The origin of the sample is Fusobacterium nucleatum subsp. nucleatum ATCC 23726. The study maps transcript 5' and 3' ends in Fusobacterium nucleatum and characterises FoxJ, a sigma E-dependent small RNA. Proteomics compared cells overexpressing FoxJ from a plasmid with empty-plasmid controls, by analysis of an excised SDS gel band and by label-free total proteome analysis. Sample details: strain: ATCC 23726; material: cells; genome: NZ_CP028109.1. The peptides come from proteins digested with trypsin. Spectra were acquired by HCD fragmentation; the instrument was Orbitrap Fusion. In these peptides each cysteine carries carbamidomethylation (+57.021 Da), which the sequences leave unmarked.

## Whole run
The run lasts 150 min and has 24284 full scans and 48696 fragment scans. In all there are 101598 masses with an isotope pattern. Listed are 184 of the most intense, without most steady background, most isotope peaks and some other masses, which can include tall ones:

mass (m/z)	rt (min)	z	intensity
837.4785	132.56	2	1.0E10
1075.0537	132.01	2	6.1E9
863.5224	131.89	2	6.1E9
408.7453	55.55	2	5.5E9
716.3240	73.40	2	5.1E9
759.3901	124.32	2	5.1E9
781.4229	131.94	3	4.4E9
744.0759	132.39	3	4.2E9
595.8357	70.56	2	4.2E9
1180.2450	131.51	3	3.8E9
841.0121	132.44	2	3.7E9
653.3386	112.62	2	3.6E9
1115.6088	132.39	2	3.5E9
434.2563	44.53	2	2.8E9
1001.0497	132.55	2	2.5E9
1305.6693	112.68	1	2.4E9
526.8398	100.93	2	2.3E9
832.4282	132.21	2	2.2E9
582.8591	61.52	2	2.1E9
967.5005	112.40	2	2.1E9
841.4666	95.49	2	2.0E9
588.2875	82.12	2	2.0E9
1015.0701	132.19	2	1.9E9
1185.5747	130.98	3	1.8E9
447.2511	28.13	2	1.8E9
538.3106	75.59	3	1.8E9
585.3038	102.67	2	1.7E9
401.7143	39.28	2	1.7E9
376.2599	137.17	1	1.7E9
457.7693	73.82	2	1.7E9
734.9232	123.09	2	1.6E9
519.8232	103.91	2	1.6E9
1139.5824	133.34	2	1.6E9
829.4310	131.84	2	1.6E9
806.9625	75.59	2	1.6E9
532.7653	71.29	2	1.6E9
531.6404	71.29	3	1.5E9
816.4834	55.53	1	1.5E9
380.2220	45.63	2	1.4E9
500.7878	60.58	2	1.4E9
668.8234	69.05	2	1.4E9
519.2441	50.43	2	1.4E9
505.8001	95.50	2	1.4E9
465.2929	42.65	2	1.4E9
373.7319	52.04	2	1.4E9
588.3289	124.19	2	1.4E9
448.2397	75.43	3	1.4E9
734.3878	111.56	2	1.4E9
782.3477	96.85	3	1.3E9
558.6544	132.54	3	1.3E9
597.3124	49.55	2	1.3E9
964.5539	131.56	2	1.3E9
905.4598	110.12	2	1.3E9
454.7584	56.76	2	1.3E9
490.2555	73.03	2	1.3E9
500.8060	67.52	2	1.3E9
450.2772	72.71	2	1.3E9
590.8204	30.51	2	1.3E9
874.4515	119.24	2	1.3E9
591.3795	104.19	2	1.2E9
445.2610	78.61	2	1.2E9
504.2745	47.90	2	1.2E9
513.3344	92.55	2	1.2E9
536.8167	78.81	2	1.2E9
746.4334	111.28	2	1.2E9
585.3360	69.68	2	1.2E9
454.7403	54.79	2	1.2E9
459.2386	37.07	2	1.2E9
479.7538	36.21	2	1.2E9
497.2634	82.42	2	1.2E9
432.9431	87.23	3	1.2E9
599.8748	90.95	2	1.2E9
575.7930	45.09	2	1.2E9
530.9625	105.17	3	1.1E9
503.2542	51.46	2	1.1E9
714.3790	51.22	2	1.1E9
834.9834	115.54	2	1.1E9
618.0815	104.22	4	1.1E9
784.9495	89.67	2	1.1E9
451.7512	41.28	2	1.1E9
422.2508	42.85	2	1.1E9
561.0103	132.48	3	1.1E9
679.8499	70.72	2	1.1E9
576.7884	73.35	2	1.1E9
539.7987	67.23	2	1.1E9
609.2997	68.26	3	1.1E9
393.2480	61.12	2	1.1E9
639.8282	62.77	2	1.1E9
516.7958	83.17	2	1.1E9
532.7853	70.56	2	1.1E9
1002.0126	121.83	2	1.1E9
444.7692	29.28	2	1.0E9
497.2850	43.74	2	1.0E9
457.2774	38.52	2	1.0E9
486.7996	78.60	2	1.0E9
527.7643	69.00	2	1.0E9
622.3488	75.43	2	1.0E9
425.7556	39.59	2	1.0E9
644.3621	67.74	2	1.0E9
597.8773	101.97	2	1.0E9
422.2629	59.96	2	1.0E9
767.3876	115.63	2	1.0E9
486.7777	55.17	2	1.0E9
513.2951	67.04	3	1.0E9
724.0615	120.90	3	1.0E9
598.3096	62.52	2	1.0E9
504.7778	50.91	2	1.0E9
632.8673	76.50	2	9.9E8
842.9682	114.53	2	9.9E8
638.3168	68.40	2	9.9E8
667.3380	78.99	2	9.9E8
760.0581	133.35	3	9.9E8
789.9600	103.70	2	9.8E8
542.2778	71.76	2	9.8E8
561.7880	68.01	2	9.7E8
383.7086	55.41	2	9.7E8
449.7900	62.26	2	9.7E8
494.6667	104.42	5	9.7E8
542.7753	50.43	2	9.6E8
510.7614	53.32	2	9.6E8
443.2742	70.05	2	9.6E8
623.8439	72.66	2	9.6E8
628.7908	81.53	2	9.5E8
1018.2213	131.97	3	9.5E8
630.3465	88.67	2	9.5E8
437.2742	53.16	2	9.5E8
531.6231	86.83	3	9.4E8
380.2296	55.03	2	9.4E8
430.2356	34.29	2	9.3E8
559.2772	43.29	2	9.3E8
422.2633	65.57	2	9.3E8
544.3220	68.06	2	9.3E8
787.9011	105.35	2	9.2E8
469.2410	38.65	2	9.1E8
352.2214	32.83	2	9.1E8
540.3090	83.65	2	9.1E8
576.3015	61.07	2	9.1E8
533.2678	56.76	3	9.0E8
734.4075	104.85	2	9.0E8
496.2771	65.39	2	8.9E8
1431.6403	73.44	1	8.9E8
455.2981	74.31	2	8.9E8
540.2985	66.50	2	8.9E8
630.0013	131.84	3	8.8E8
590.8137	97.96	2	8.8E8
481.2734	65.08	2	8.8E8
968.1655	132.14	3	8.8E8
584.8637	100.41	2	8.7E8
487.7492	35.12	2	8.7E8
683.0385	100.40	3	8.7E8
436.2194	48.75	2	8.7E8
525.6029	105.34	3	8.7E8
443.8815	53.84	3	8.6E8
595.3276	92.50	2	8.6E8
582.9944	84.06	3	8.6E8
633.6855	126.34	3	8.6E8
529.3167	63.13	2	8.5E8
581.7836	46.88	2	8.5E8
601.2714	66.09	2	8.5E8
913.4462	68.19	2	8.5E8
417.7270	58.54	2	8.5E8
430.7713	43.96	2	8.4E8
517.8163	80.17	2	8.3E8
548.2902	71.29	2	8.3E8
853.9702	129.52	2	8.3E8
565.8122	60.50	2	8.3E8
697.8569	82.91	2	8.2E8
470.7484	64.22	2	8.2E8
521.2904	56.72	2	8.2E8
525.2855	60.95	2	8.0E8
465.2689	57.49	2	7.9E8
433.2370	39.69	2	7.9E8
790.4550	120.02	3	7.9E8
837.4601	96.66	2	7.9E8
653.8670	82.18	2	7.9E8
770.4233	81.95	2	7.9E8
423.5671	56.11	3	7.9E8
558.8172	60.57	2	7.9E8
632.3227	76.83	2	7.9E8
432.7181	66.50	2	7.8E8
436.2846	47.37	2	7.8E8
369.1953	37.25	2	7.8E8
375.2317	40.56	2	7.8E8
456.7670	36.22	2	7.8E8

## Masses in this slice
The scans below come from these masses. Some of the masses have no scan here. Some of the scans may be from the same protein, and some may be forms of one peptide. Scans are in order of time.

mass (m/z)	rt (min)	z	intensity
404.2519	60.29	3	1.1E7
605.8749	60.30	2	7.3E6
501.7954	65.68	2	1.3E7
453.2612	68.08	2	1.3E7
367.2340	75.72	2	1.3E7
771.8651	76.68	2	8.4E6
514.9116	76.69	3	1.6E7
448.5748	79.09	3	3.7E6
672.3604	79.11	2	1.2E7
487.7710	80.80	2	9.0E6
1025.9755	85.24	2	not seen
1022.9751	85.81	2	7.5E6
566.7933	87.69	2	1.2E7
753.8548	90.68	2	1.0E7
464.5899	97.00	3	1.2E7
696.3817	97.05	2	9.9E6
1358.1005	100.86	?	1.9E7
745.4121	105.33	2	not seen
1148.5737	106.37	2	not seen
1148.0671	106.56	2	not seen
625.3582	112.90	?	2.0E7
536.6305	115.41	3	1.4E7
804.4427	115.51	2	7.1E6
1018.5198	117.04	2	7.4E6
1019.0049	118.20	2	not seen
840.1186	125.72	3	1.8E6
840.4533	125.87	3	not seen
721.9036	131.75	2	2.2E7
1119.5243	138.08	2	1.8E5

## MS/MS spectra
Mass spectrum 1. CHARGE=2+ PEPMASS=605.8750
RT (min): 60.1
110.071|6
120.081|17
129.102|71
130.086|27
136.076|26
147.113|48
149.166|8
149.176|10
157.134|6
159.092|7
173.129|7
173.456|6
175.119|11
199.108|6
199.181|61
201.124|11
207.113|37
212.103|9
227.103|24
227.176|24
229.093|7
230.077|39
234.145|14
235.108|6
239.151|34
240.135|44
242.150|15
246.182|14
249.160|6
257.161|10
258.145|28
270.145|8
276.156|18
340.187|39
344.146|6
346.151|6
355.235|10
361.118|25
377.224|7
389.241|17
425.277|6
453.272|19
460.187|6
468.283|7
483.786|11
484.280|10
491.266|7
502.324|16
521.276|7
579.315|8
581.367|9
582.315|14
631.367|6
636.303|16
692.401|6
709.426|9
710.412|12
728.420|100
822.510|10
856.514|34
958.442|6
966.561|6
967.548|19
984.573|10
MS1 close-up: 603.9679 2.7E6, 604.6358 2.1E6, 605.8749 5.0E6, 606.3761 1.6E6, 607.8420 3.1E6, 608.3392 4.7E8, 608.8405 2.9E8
Sequence: LLQKPEILEK (prob. 99%)
Interpreted peaks: 147.11 is y1, 276.16 is y2, 389.24 is y3, 502.32 is y4, 631.37 is y5, 728.42 is y6, 856.51 is y7, 984.57 is y8, 227.18 is b2, 355.24 is b3, 709.43 is b6, 822.51 is b7, 129.10 is y1-H2O, 130.09 is y1-NH3, 258.15 is y2-H2O, 710.41 is y6-H2O, 966.56 is y8-H2O, 967.55 is y8-NH3, 483.79 is y8-H2O^2, 484.28 is y8-NH3^2, 692.40 is b6-NH3, 199.18 is a2, 199.11 is int PE-CO, 227.10 is int PE, 242.15 is int LQ, 257.16 is int QK, 340.19 is int PEI, 453.27 is int PEIL, 468.28 is int KPEI, 582.32 is int PEILE

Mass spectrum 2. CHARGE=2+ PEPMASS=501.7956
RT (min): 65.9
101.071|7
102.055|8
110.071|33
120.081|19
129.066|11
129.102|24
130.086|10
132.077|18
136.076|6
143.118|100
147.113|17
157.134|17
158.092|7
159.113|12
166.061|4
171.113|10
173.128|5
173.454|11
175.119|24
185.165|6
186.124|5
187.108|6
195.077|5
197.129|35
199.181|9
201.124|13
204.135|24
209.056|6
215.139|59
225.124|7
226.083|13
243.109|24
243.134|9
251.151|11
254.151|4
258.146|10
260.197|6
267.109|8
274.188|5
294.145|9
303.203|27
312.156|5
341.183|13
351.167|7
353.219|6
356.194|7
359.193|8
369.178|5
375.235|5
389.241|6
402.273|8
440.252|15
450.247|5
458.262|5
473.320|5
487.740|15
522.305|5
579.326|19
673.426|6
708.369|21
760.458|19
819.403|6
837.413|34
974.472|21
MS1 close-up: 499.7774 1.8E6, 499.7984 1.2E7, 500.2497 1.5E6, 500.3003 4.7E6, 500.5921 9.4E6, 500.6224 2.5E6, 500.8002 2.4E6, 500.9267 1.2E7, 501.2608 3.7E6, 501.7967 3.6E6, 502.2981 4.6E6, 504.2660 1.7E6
Sequence: EISGLTVVGK (prob. 98%)
Interpreted peaks: 147.11 is y1, 204.14 is y2, 303.20 is y3, 402.27 is y4, 673.43 is y7, 760.46 is y8, 243.13 is b2, 129.10 is y1-H2O, 130.09 is y1-NH3, 186.12 is y2-H2O, 187.11 is y2-NH3, 225.12 is b2-H2O, 312.16 is b3-H2O, 369.18 is b4-H2O, 102.06 is a1, 215.14 is a2, 258.15 is int ISG, 359.19 is int SGLT
Further peaks fit a co-eluting peptide: GINQLHEEGFTVR (3+), giving 171.11 is b2, 175.12 is y1, 274.19 is y2, 375.24 is y3, 522.31 is y4, 579.33 is y5, 708.37 is y6, 837.41 is y7, 974.47 is y8

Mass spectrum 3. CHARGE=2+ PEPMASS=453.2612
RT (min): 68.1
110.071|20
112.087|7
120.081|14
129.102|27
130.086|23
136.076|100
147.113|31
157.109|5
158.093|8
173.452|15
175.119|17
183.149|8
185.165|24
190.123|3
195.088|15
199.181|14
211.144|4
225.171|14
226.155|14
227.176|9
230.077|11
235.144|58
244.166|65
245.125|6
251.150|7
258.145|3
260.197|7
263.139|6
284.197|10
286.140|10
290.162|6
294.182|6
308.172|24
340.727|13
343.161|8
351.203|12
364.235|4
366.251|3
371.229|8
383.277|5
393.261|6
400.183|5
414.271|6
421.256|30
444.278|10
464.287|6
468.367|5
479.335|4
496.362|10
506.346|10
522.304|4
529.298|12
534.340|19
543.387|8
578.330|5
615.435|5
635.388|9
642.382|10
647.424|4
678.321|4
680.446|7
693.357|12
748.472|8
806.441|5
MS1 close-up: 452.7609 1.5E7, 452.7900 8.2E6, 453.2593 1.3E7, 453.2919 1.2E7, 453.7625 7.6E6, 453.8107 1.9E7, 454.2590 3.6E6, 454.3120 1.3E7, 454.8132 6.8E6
Sequence: VIDNLGFK (prob. 90%)
Interpreted peaks: 147.11 is y1, 294.18 is y2, 351.20 is y3, 464.29 is y4, 578.33 is y5, 693.36 is y6, 806.44 is y7, 129.10 is y1-H2O, 130.09 is y1-NH3, 185.17 is a2, 120.08 is imm F
Further peaks fit a co-eluting peptide: ILHGILLK (2+), giving 227.18 is b2, 260.20 is y2, 364.24 is b3, 421.26 is b4, 534.34 is b5, 543.39 is y5, 647.42 is b6, 680.45 is y6

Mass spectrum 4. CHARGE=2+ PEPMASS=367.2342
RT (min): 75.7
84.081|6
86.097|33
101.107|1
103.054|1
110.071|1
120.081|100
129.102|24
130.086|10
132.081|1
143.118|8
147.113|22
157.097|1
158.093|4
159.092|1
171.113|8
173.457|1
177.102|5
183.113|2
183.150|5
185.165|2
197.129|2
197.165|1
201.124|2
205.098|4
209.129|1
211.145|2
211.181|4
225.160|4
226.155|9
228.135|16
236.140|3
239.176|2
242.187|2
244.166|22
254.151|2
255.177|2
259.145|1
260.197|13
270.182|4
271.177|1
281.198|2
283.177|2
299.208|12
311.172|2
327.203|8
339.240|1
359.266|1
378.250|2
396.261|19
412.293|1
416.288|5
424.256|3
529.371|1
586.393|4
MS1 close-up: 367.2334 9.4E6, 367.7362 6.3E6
Sequence: FGLGVIK (prob. 99%)
Interpreted peaks: 147.11 is y1, 260.20 is y2, 359.27 is y3, 416.29 is y4, 529.37 is y5, 586.39 is y6, 205.10 is b2, 129.10 is y1-H2O, 130.09 is y1-NH3, 242.19 is y2-H2O, 177.10 is a2, 143.12 is int GL-CO, 157.10 is int GV, 171.11 is int GL, 228.14 is int GLG, 270.18 is int LGV, 327.20 is int GLGV, 84.08 is imm K-NH3, 86.10 is imm L/I, 101.11 is imm K, 120.08 is imm F

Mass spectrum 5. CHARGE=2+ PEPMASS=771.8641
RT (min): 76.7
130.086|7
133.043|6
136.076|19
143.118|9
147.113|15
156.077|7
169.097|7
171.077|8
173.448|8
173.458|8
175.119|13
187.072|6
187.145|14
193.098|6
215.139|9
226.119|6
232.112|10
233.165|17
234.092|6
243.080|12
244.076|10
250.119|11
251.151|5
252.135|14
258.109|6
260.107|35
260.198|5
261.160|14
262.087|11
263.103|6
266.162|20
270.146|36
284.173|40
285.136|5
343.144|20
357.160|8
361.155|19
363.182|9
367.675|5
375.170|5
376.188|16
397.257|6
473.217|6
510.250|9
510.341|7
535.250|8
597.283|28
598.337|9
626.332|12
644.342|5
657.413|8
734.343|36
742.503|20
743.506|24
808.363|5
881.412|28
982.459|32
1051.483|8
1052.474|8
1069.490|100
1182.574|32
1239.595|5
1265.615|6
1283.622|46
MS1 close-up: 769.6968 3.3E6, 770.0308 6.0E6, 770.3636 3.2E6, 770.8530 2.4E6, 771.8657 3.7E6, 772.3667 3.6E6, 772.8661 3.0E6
Sequence: VCTISTFHSFGMR (prob. 99%)
Interpreted peaks: 175.12 is y1, 363.18 is y3, 510.25 is y4, 597.28 is y5, 734.34 is y6, 367.68 is y6^2, 881.41 is y7, 982.46 is y8, 1069.49 is y9, 535.25 is y9^2, 1182.57 is y10, 1283.62 is y11, 260.11 is b2, 361.16 is b3, 1051.48 is y9-H2O, 1052.47 is y9-NH3, 1265.62 is y11-H2O, 343.14 is b3-H2O, 232.11 is a2, 187.15 is int TI-CO, 215.14 is int TI, 234.09 is int CT-CO, 244.08 is int CT-H2O, 262.09 is int CT, 285.14 is int FH, 357.16 is int CTI-H2O, 375.17 is int CTI, 473.22 is int STFH, 133.04 is imm C(cam)

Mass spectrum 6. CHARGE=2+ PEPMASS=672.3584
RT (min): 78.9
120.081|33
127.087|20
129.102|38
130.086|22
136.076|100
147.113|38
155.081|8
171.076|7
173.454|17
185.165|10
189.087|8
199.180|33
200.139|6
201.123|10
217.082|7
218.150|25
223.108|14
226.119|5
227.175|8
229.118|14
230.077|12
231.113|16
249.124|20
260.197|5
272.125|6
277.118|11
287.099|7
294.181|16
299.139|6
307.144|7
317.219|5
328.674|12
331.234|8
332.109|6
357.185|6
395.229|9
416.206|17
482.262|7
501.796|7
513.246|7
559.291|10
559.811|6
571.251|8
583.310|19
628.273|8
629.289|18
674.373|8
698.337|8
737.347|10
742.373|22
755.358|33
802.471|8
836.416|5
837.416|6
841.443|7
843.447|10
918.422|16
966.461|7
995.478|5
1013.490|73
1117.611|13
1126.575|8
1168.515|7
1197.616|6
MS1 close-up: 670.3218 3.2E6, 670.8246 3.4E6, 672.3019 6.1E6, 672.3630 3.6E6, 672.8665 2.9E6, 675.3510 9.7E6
Sequence: ERVEDLVGDIAK (prob. 90%)
Interpreted peaks: 147.11 is y1, 218.15 is y2, 331.23 is y3, 629.29 is b5, 742.37 is b6, 841.44 is b7, 1013.49 is b9, 1126.58 is b10, 1197.62 is b11, 129.10 is y1-H2O, 130.09 is y1-NH3, 200.14 is y2-H2O, 201.12 is y2-NH3, 995.48 is b9-H2O, 272.13 is int VGD

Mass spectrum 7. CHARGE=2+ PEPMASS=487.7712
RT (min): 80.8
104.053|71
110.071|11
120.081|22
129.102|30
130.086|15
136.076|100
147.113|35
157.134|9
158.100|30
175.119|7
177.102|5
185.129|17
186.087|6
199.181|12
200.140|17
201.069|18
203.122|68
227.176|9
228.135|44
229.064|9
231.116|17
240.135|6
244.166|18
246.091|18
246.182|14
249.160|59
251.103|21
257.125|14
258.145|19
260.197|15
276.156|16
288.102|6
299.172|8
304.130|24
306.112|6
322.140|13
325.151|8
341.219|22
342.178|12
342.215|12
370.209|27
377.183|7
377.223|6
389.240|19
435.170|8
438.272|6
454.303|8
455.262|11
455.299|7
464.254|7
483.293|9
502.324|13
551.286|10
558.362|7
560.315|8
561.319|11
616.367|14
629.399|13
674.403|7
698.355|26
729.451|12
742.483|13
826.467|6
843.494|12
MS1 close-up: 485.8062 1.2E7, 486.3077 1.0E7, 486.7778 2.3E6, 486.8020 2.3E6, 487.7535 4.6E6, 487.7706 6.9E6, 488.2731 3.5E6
Sequence: MNLNLLEK (prob. 99%)
Interpreted peaks: 147.11 is y1, 276.16 is y2, 389.24 is y3, 502.32 is y4, 616.37 is y5, 729.45 is y6, 843.49 is y7, 246.09 is b2, 129.10 is y1-H2O, 130.09 is y1-NH3, 258.15 is y2-H2O, 826.47 is y7-NH3, 229.06 is b2-NH3, 341.22 is int LNL, 342.18 is int NLN, 454.30 is int LNLL, 455.26 is int NLNL, 104.05 is imm M

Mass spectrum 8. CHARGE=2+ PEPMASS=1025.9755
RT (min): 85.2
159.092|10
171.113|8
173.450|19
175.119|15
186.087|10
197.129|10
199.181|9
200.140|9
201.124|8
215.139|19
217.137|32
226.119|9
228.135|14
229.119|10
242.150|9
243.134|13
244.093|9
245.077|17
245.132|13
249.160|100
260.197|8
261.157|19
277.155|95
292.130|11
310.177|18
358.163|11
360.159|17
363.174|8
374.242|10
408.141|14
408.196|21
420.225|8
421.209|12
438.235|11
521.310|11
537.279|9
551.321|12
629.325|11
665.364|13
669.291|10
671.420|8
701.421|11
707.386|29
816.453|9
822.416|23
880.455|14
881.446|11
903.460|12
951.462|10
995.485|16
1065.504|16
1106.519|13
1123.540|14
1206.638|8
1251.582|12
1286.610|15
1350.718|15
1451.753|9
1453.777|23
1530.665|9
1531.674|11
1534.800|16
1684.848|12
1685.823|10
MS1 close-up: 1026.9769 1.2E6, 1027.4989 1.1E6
Sequence: YIMIDEYQDTNNLQYK (prob. 99%)
Interpreted peaks: 310.18 is y2, 438.24 is y3, 551.32 is y4, 665.36 is y5, 880.46 is y7, 995.49 is y8, 1123.54 is y9, 1286.61 is y10, 1530.67 is y12, 277.16 is b2, 408.20 is b3, 420.23 is y3-H2O, 421.21 is y3-NH3, 1106.52 is y9-NH3, 249.16 is a2, 358.16 is int IDE, 360.16 is int MID, 408.14 is int DEY, 1531.67 is y12 isotope

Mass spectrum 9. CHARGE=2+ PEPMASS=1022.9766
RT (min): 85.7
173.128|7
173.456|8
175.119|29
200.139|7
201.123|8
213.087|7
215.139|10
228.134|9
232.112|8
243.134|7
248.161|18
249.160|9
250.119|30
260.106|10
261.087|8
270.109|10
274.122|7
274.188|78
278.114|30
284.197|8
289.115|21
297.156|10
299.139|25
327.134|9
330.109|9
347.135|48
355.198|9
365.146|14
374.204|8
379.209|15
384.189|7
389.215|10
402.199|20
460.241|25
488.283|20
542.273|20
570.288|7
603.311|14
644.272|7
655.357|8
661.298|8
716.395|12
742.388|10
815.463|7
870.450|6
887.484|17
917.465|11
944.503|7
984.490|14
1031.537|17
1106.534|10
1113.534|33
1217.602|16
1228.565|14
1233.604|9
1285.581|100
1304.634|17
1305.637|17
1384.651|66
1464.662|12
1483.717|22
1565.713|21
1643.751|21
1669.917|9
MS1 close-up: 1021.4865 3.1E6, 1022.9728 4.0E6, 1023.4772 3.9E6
Sequence: SSNLCVVGDENQSIYGFR (prob. 99%)
Interpreted peaks: 175.12 is y1, 379.21 is y3, 542.27 is y4, 655.36 is y5, 742.39 is y6, 870.45 is y7, 984.49 is y8, 1113.53 is y9, 1228.57 is y10, 1285.58 is y11, 1384.65 is y12, 1483.72 is y13, 1643.75 is y14, 289.12 is b3, 402.20 is b4, 661.30 is b6, 384.19 is b4-H2O, 644.27 is b6-NH3, 374.20 is a4

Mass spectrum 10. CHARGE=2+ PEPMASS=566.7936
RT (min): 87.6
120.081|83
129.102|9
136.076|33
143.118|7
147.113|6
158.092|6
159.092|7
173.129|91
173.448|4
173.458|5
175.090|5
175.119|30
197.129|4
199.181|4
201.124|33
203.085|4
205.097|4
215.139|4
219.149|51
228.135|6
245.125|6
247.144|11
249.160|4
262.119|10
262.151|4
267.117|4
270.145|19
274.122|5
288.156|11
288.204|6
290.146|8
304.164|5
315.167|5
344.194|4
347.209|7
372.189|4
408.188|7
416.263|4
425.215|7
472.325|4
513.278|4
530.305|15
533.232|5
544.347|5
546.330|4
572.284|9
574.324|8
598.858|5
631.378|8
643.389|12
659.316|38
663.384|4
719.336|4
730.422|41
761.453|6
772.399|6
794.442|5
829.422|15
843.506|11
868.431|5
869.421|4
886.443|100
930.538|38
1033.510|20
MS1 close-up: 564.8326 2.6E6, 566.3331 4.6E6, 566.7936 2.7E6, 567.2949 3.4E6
Sequence: VFGGISFYSR (prob. 99%)
Interpreted peaks: 175.12 is y1, 262.15 is y2, 425.22 is y3, 572.28 is y4, 659.32 is y5, 772.40 is y6, 829.42 is y7, 886.44 is y8, 1033.51 is y9, 247.14 is b2, 304.16 is b3, 158.09 is y1-NH3, 245.13 is y2-NH3, 408.19 is y3-NH3, 868.43 is y8-H2O, 869.42 is y8-NH3, 219.15 is a2, 205.10 is int FG, 228.14 is int GGI, 262.12 is int FGG, 315.17 is int GGIS, 120.08 is imm F, 136.08 is imm Y
Further peaks fit a co-eluting peptide: SLSLSLNQLR (2+), giving 201.12 is b2, 288.16 is b3, 288.20 is y2, 416.26 is y3, 530.31 is y4, 643.39 is y5, 730.42 is y6, 843.51 is y7, 930.54 is y8

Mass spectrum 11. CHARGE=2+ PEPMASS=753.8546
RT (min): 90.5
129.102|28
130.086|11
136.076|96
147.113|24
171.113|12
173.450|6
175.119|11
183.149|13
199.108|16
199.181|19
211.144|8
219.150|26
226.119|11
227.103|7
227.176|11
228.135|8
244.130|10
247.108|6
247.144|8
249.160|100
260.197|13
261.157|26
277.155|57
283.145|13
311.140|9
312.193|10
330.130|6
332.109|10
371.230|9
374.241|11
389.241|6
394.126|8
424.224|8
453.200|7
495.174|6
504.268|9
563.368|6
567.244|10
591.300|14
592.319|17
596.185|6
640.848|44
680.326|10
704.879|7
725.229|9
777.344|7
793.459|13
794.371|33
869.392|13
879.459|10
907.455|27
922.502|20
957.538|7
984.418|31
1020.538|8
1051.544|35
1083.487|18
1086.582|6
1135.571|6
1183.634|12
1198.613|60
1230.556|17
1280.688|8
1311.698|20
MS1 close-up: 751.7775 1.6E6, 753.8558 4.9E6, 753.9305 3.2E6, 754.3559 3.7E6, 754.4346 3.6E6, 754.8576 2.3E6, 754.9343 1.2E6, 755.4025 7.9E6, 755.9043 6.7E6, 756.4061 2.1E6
Sequence: LYFVDDYSDEIK (prob. 99%)
Interpreted peaks: 147.11 is y1, 260.20 is y2, 389.24 is y3, 504.27 is y4, 591.30 is y5, 869.39 is y7, 984.42 is y8, 1083.49 is y9, 1230.56 is y10, 277.16 is b2, 424.22 is b3, 129.10 is y1-H2O, 130.09 is y1-NH3, 371.23 is y3-H2O, 249.16 is a2, 330.13 is int VDD, 332.11 is int SDE, 394.13 is int DDY, 495.17 is int YSDE, 136.08 is imm Y
Further peaks fit a co-eluting peptide: LLPPEENLNILNK (2+), giving 227.18 is b2, 261.16 is y2, 374.24 is y3, 957.54 is y8, 1020.54 is b9, 1086.58 is y9, 1183.63 is y10, 1280.69 is y11

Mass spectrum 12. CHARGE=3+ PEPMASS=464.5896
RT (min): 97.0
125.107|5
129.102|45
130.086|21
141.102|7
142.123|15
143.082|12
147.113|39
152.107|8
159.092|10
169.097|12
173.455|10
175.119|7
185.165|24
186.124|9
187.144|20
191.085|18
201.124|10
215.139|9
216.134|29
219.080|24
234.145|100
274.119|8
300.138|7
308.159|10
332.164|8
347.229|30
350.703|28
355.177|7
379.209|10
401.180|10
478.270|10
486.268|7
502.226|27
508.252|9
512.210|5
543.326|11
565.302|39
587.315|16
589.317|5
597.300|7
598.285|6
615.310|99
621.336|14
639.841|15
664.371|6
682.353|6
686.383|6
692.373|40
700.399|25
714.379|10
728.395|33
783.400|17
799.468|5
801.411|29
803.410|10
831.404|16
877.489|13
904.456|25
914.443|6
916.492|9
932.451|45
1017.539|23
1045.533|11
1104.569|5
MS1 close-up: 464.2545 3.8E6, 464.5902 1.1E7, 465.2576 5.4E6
Sequence: LTERDIVSMISK (prob. 50%) / LTERDLVSMISK (prob. 50%)
Interpreted peaks for the first candidate: 147.11 is y1, 234.15 is y2, 347.23 is y3, 478.27 is y4, 565.30 is y5, 664.37 is y6, 589.32 is y10^2, 639.84 is y11^2, 215.14 is b2, 615.31 is b5, 308.16 is b5^2, 728.40 is b6, 1045.53 is b9, 129.10 is y1-H2O, 130.09 is y1-NH3, 216.13 is y2-H2O, 597.30 is b5-H2O, 598.29 is b5-NH3, 187.14 is a2, 587.32 is a5, 700.40 is a6, 1017.54 is a9, 191.09 is int SM-CO, 201.12 is int IS, 219.08 is int SM, 332.16 is int SMI, 401.18 is int ERD, 502.23 is int TERD

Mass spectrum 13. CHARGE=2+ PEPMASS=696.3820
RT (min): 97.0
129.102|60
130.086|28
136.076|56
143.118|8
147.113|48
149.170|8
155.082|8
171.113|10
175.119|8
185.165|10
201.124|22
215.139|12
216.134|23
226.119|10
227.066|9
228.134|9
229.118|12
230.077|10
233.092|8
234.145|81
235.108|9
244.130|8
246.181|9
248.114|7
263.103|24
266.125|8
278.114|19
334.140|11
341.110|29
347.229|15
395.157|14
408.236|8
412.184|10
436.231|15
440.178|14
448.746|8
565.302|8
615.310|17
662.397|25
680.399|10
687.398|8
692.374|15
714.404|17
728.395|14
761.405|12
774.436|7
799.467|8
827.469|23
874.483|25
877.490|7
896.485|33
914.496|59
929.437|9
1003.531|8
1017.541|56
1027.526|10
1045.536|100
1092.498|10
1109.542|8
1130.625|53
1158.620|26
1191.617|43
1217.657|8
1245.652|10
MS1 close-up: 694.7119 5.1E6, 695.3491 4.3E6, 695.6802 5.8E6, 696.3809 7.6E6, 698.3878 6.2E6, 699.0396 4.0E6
Sequence: LTERDIVSMISK (prob. 50%) / LTERDLVSMISK (prob. 50%)
Interpreted peaks for the first candidate: 147.11 is y1, 234.15 is y2, 347.23 is y3, 565.30 is y5, 215.14 is b2, 615.31 is b5, 728.40 is b6, 827.47 is b7, 914.50 is b8, 1045.54 is b9, 1158.62 is b10, 1245.65 is b11, 129.10 is y1-H2O, 130.09 is y1-NH3, 216.13 is y2-H2O, 896.49 is b8-H2O, 448.75 is b8-H2O^2, 1027.53 is b9-H2O, 799.47 is a7, 1017.54 is a9, 1130.63 is a10, 1217.66 is a11, 201.12 is int IS, 229.12 is int DI

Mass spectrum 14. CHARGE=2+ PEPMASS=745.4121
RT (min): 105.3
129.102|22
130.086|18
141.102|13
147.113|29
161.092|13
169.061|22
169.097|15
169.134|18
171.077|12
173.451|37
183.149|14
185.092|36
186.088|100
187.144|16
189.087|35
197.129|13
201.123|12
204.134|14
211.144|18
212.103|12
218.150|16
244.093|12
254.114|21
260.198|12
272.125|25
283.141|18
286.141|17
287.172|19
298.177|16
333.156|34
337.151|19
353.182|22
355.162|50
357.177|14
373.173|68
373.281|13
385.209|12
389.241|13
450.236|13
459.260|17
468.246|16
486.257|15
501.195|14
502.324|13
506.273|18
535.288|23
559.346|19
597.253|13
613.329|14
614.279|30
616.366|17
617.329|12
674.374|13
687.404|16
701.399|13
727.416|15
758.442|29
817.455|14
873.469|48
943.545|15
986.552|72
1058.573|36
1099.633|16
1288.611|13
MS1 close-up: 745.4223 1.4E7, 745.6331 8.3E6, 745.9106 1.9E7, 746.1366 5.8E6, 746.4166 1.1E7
Sequence: STTTILDAANELIK (prob. 99%)
Interpreted peaks: 147.11 is y1, 260.20 is y2, 373.28 is y3, 502.32 is y4, 616.37 is y5, 687.40 is y6, 758.44 is y7, 873.47 is y8, 986.55 is y9, 1099.63 is y10, 189.09 is b2, 129.10 is y1-H2O, 130.09 is y1-NH3, 171.08 is b2-H2O, 272.13 is b3-H2O, 373.17 is b4-H2O, 486.26 is b5-H2O, 161.09 is a2, 357.18 is int NEL

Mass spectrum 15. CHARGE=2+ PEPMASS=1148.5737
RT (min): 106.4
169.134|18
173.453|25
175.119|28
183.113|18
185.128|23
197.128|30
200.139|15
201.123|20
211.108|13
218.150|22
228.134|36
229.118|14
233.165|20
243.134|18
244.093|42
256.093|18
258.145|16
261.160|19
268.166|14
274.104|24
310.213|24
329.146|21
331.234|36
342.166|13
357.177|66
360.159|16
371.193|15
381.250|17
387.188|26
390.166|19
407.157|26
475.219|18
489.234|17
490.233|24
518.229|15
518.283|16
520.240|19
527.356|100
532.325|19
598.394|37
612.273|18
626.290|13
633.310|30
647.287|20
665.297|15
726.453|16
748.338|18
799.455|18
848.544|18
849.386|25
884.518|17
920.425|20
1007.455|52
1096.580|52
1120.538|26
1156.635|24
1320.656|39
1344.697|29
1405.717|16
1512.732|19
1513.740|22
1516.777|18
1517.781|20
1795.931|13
Sequence: LNEYLENVSLISATDDLEEK selected as M+1 (prob. 95%)
Interpreted peaks: 518.28 is y4, 633.31 is y5, 748.34 is y6, 849.39 is y7, 920.43 is y8, 1007.46 is y9, 1120.54 is y10, 1320.66 is y12, 228.13 is b2, 357.18 is b3, 520.24 is b4, 258.15 is y2-H2O, 387.19 is y3-H2O, 211.11 is b2-NH3, 200.14 is a2, 407.16 is int NEY

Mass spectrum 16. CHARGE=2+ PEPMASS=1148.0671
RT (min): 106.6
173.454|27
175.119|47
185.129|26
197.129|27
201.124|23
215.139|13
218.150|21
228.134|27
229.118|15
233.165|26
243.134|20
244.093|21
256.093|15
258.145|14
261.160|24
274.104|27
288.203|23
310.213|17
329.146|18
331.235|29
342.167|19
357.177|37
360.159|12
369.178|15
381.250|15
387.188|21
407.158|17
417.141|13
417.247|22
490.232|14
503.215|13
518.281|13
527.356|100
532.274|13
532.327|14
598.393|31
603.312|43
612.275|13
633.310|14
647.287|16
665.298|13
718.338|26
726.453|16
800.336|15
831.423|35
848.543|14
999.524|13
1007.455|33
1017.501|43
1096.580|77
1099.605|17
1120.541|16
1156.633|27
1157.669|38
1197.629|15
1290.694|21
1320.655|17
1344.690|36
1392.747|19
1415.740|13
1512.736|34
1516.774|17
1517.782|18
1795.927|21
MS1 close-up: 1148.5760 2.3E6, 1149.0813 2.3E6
Sequence: LNEYLENVSLISATDDLEEK (prob. 90%)
Interpreted peaks: 518.28 is y4, 633.31 is y5, 1007.46 is y9, 1120.54 is y10, 1320.66 is y12, 228.13 is b2, 357.18 is b3, 258.15 is y2-H2O, 387.19 is y3-H2O, 503.22 is b4-NH3

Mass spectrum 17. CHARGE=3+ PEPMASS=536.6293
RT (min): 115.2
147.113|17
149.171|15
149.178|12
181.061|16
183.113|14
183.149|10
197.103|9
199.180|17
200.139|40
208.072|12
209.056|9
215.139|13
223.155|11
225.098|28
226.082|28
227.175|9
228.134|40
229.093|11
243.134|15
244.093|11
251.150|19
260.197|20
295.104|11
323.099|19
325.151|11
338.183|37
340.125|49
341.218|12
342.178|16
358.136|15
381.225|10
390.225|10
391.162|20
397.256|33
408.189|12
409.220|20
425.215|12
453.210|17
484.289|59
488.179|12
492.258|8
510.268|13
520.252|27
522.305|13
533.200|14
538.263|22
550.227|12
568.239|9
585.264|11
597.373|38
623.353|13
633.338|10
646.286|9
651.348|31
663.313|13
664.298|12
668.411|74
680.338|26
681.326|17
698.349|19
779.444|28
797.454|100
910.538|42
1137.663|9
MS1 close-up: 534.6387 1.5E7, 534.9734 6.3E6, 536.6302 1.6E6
Sequence: ENNLNLLEALSHIK (prob. 99%)
Interpreted peaks: 147.11 is y1, 260.20 is y2, 397.26 is y3, 484.29 is y4, 597.37 is y5, 668.41 is y6, 797.45 is y7, 910.54 is y8, 1137.66 is y10, 244.09 is b2, 358.14 is b3, 585.26 is b5, 698.35 is b6, 779.44 is y7-H2O, 390.23 is y7-H2O^2, 226.08 is b2-H2O, 340.13 is b3-H2O, 453.21 is b4-H2O, 568.24 is b5-NH3, 680.34 is b6-H2O, 681.33 is b6-NH3, 197.10 is int SH-CO, 199.18 is int LL-CO, 200.14 is int NL-CO, 215.14 is int LE-CO, 223.16 is int HI-CO, 225.10 is int SH, 227.18 is int LL, 228.13 is int NL, 229.09 is int NN, 243.13 is int LE, 251.15 is int HI, 338.18 is int LSH, 341.22 is int LNL, 342.18 is int NNL, 409.22 is int ALSH

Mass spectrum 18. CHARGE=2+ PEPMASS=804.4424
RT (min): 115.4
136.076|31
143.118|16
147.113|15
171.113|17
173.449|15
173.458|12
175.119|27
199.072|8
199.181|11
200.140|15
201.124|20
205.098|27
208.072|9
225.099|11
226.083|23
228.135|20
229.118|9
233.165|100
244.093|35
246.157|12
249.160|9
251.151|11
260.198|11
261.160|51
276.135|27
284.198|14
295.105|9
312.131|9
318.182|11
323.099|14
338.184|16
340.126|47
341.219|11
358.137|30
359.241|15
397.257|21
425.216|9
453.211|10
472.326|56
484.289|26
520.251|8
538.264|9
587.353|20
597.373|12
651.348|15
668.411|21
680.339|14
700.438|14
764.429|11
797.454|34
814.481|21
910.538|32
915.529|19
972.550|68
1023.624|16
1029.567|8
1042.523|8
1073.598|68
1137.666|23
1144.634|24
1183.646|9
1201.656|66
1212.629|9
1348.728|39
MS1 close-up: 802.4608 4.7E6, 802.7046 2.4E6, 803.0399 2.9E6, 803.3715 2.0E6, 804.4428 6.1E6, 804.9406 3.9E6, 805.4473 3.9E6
Same neutral mass as scan 17, in a different charge state and at about the same time. Recurring here: scan 17's y2, y3, y4, y5, y6, y7, y8 and y10.
Sequence: ENNLNLLEALSHIK (prob. 99%)
Interpreted peaks: 147.11 is y1, 260.20 is y2, 397.26 is y3, 484.29 is y4, 597.37 is y5, 668.41 is y6, 797.45 is y7, 910.54 is y8, 1023.62 is y9, 1137.67 is y10, 244.09 is b2, 358.14 is b3, 226.08 is b2-H2O, 340.13 is b3-H2O, 453.21 is b4-H2O, 680.34 is b6-H2O, 338.18 is int LSH, 341.22 is int LNL

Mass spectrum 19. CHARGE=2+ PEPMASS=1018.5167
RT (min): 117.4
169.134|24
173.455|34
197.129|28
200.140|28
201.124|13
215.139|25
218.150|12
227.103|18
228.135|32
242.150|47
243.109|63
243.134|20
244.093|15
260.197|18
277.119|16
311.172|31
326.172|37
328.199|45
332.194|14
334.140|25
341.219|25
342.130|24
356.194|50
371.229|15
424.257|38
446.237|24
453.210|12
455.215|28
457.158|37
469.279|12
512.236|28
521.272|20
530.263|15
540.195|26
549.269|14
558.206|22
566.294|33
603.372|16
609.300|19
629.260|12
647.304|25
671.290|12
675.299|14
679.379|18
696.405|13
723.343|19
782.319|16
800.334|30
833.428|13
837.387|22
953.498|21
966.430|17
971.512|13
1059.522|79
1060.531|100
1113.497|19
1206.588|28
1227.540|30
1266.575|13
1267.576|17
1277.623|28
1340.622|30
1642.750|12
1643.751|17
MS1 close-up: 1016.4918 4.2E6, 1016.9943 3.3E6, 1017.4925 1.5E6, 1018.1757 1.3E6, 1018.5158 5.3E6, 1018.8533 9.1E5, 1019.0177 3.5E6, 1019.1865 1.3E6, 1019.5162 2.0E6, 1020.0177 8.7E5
Sequence: GANILNILNFENNYNNAK (prob. 99%)
Interpreted peaks: 218.15 is y2, 332.19 is y3, 446.24 is y4, 609.30 is y5, 723.34 is y6, 837.39 is y7, 966.43 is y8, 1113.50 is y9, 1227.54 is y10, 1340.62 is y11, 243.11 is b3, 356.19 is b4, 469.28 is b5, 696.41 is b7, 200.14 is y2-H2O, 201.12 is y2-NH3, 566.29 is b6-NH3, 679.38 is b7-NH3, 328.20 is a4, 341.22 is int NIL

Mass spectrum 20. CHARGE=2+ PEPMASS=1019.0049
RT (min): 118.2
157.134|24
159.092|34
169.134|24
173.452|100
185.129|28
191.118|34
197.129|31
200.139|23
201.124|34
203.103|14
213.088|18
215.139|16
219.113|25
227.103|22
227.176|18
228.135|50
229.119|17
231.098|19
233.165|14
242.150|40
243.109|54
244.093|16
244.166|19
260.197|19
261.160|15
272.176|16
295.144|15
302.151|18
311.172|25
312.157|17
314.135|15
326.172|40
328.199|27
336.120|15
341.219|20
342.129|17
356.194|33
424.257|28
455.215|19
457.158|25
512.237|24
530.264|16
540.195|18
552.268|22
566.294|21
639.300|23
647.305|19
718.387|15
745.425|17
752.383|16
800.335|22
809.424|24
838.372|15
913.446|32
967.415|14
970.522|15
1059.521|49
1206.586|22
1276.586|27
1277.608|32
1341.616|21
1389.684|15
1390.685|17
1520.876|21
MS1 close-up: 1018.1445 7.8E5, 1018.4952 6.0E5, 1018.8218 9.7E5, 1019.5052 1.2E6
Sequence: GANILNILNFENN[+0.9840]YNNAK (prob. 10%) / GANILNILNFEN[+0.9840]NYNNAK (prob. 10%) / GANILNILNFENNYN[+0.9840]NAK (prob. 5%) / GANILNILNFENNYNN[+0.9840]AK (prob. 5%)
Interpreted peaks for the first candidate: 838.37 is y7, 967.42 is y8, 1341.62 is y11, 243.11 is b3, 356.19 is b4, 200.14 is y2-H2O, 201.12 is y2-NH3, 566.29 is b6-NH3, 328.20 is a4

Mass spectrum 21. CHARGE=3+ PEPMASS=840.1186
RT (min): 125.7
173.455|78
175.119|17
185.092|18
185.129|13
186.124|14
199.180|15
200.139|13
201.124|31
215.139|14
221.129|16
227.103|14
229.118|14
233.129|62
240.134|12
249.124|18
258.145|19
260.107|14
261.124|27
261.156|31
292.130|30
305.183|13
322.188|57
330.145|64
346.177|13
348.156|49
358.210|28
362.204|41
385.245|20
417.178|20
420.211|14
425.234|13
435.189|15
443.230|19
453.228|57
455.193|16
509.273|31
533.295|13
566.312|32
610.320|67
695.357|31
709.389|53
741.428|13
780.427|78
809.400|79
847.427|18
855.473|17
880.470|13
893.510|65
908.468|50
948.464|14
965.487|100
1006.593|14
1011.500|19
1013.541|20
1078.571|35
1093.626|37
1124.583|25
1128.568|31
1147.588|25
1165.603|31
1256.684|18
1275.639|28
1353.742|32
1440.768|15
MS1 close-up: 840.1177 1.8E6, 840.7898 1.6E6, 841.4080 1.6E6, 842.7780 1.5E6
Sequence: IAHMIENVGISPYSILAVTFTNK (prob. 99%)
Interpreted peaks: 261.16 is y2, 362.20 is y3, 509.27 is y4, 610.32 is y5, 709.39 is y6, 780.43 is y7, 893.51 is y8, 1006.59 is y9, 1093.63 is y10, 1256.68 is y11, 1353.74 is y12, 1440.77 is y13, 855.47 is y16^2, 185.13 is b2, 322.19 is b3, 453.23 is b4, 566.31 is b5, 695.36 is b6, 809.40 is b7, 908.47 is b8, 965.49 is b9, 1078.57 is b10, 1165.60 is b11, 948.46 is b9-NH3, 1147.59 is b11-H2O, 425.23 is a4, 880.47 is a8, 185.09 is int SP, 201.12 is int IS, 221.13 is int TF-CO, 233.13 is int PY-CO, 240.13 is int GIS-H2O, 249.12 is int TF, 258.15 is int GIS, 261.12 is int PY, 330.15 is int SPY-H2O, 348.16 is int SPY, 385.25 is int SILA, 435.19 is int SPYS

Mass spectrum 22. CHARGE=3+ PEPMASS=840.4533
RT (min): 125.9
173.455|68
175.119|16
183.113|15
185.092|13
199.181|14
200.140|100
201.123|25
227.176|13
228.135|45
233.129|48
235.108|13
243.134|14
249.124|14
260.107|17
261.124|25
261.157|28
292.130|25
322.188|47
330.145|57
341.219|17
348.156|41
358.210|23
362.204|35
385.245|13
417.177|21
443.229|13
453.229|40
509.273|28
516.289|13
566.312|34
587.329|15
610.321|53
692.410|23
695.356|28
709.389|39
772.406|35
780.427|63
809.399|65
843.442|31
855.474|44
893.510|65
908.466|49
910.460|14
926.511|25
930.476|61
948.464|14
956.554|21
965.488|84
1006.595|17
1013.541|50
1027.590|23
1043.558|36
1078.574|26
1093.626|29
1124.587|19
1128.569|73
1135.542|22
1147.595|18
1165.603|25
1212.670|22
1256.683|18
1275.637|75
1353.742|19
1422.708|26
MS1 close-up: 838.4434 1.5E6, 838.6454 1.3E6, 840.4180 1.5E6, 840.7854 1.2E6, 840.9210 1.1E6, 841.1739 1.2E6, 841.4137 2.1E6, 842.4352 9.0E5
Sequence: IAHMIENVGISPYSILAVTFTNK selected as M+1 (prob. 99%)
Interpreted peaks: 261.16 is y2, 362.20 is y3, 509.27 is y4, 610.32 is y5, 709.39 is y6, 780.43 is y7, 893.51 is y8, 1006.60 is y9, 1093.63 is y10, 1256.68 is y11, 1353.74 is y12, 855.47 is y16^2, 322.19 is b3, 453.23 is b4, 566.31 is b5, 695.36 is b6, 809.40 is b7, 908.47 is b8, 965.49 is b9, 1078.57 is b10, 1165.60 is b11, 948.46 is b9-NH3, 1147.60 is b11-H2O, 183.11 is int IS-H2O, 185.09 is int SP, 199.18 is int IL-CO, 201.12 is int IS, 227.18 is int IL, 233.13 is int PY-CO, 243.13 is int IE, 249.12 is int TF, 261.12 is int PY, 330.15 is int SPY-H2O, 348.16 is int SPY, 385.25 is int SILA

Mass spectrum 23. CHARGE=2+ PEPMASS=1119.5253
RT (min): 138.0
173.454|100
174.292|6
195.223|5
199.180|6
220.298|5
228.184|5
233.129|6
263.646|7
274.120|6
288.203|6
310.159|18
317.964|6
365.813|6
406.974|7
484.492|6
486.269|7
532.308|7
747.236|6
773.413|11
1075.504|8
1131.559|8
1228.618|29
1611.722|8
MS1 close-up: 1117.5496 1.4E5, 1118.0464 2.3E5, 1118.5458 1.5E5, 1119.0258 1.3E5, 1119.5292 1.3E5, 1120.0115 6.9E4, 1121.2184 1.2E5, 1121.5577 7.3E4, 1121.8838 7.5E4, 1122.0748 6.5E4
Sequence: none found

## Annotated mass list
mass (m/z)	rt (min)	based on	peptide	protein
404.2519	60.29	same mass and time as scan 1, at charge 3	LLQKPEILEK	pcrA
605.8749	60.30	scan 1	LLQKPEILEK	pcrA
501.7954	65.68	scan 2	EISGLTVVGK	pcrA
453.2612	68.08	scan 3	VIDNLGFK	pcrA
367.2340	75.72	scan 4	FGLGVIK	pcrA
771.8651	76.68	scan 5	VCTISTFHSFGMR	pcrA
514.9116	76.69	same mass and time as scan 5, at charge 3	VCTISTFHSFGMR	pcrA
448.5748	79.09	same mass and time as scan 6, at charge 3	ERVEDLVGDIAK	pcrA
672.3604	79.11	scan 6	ERVEDLVGDIAK	pcrA
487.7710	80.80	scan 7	MNLNLLEK	pcrA
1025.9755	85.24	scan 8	YIMIDEYQDTNNLQYK	pcrA
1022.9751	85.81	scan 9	SSNLCVVGDENQSIYGFR	pcrA
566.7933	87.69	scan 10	VFGGISFYSR	pcrA
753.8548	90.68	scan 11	LYFVDDYSDEIK	pcrA
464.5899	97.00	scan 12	LTERDIVSMISK (I or L uncertain)	pcrA
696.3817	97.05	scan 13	LTERDIVSMISK (I or L uncertain)	pcrA
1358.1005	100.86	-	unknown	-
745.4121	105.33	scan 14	STTTILDAANELIK	pcrA
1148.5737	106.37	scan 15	LNEYLENVSLISATDDLEEK selected as M+1	pcrA
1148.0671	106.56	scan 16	LNEYLENVSLISATDDLEEK	pcrA
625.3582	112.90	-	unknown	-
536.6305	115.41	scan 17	ENNLNLLEALSHIK	pcrA
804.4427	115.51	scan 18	ENNLNLLEALSHIK	pcrA
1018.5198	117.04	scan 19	GANILNILNFENNYNNAK	pcrA
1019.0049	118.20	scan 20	GANILNILNFENN[+0.9840]YNNAK (only a guess)	pcrA, if the peptide is right
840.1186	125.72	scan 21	IAHMIENVGISPYSILAVTFTNK	pcrA
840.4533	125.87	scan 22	IAHMIENVGISPYSILAVTFTNK selected as M+1	pcrA
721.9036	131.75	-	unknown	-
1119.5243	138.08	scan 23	unknown	-

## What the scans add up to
- Scans 1, 2, 3, 4, 5, 6, 7, 8, 9, 10, 11, 12, 13, 14, 15, 16, 17, 18, 19, 21 and 22: 17 peptides of DNA 3'-5' helicase (pcrA, D5RAK1). These scans cover residues 3-10, 44-66, 73-97, 140-151, 198-207, 214-229, 238-273, 283-296, 374-383, 430-453, 525-544, 644-655, 685-692 and 702-708 of its 739 residues. Scan 20 may belong here too.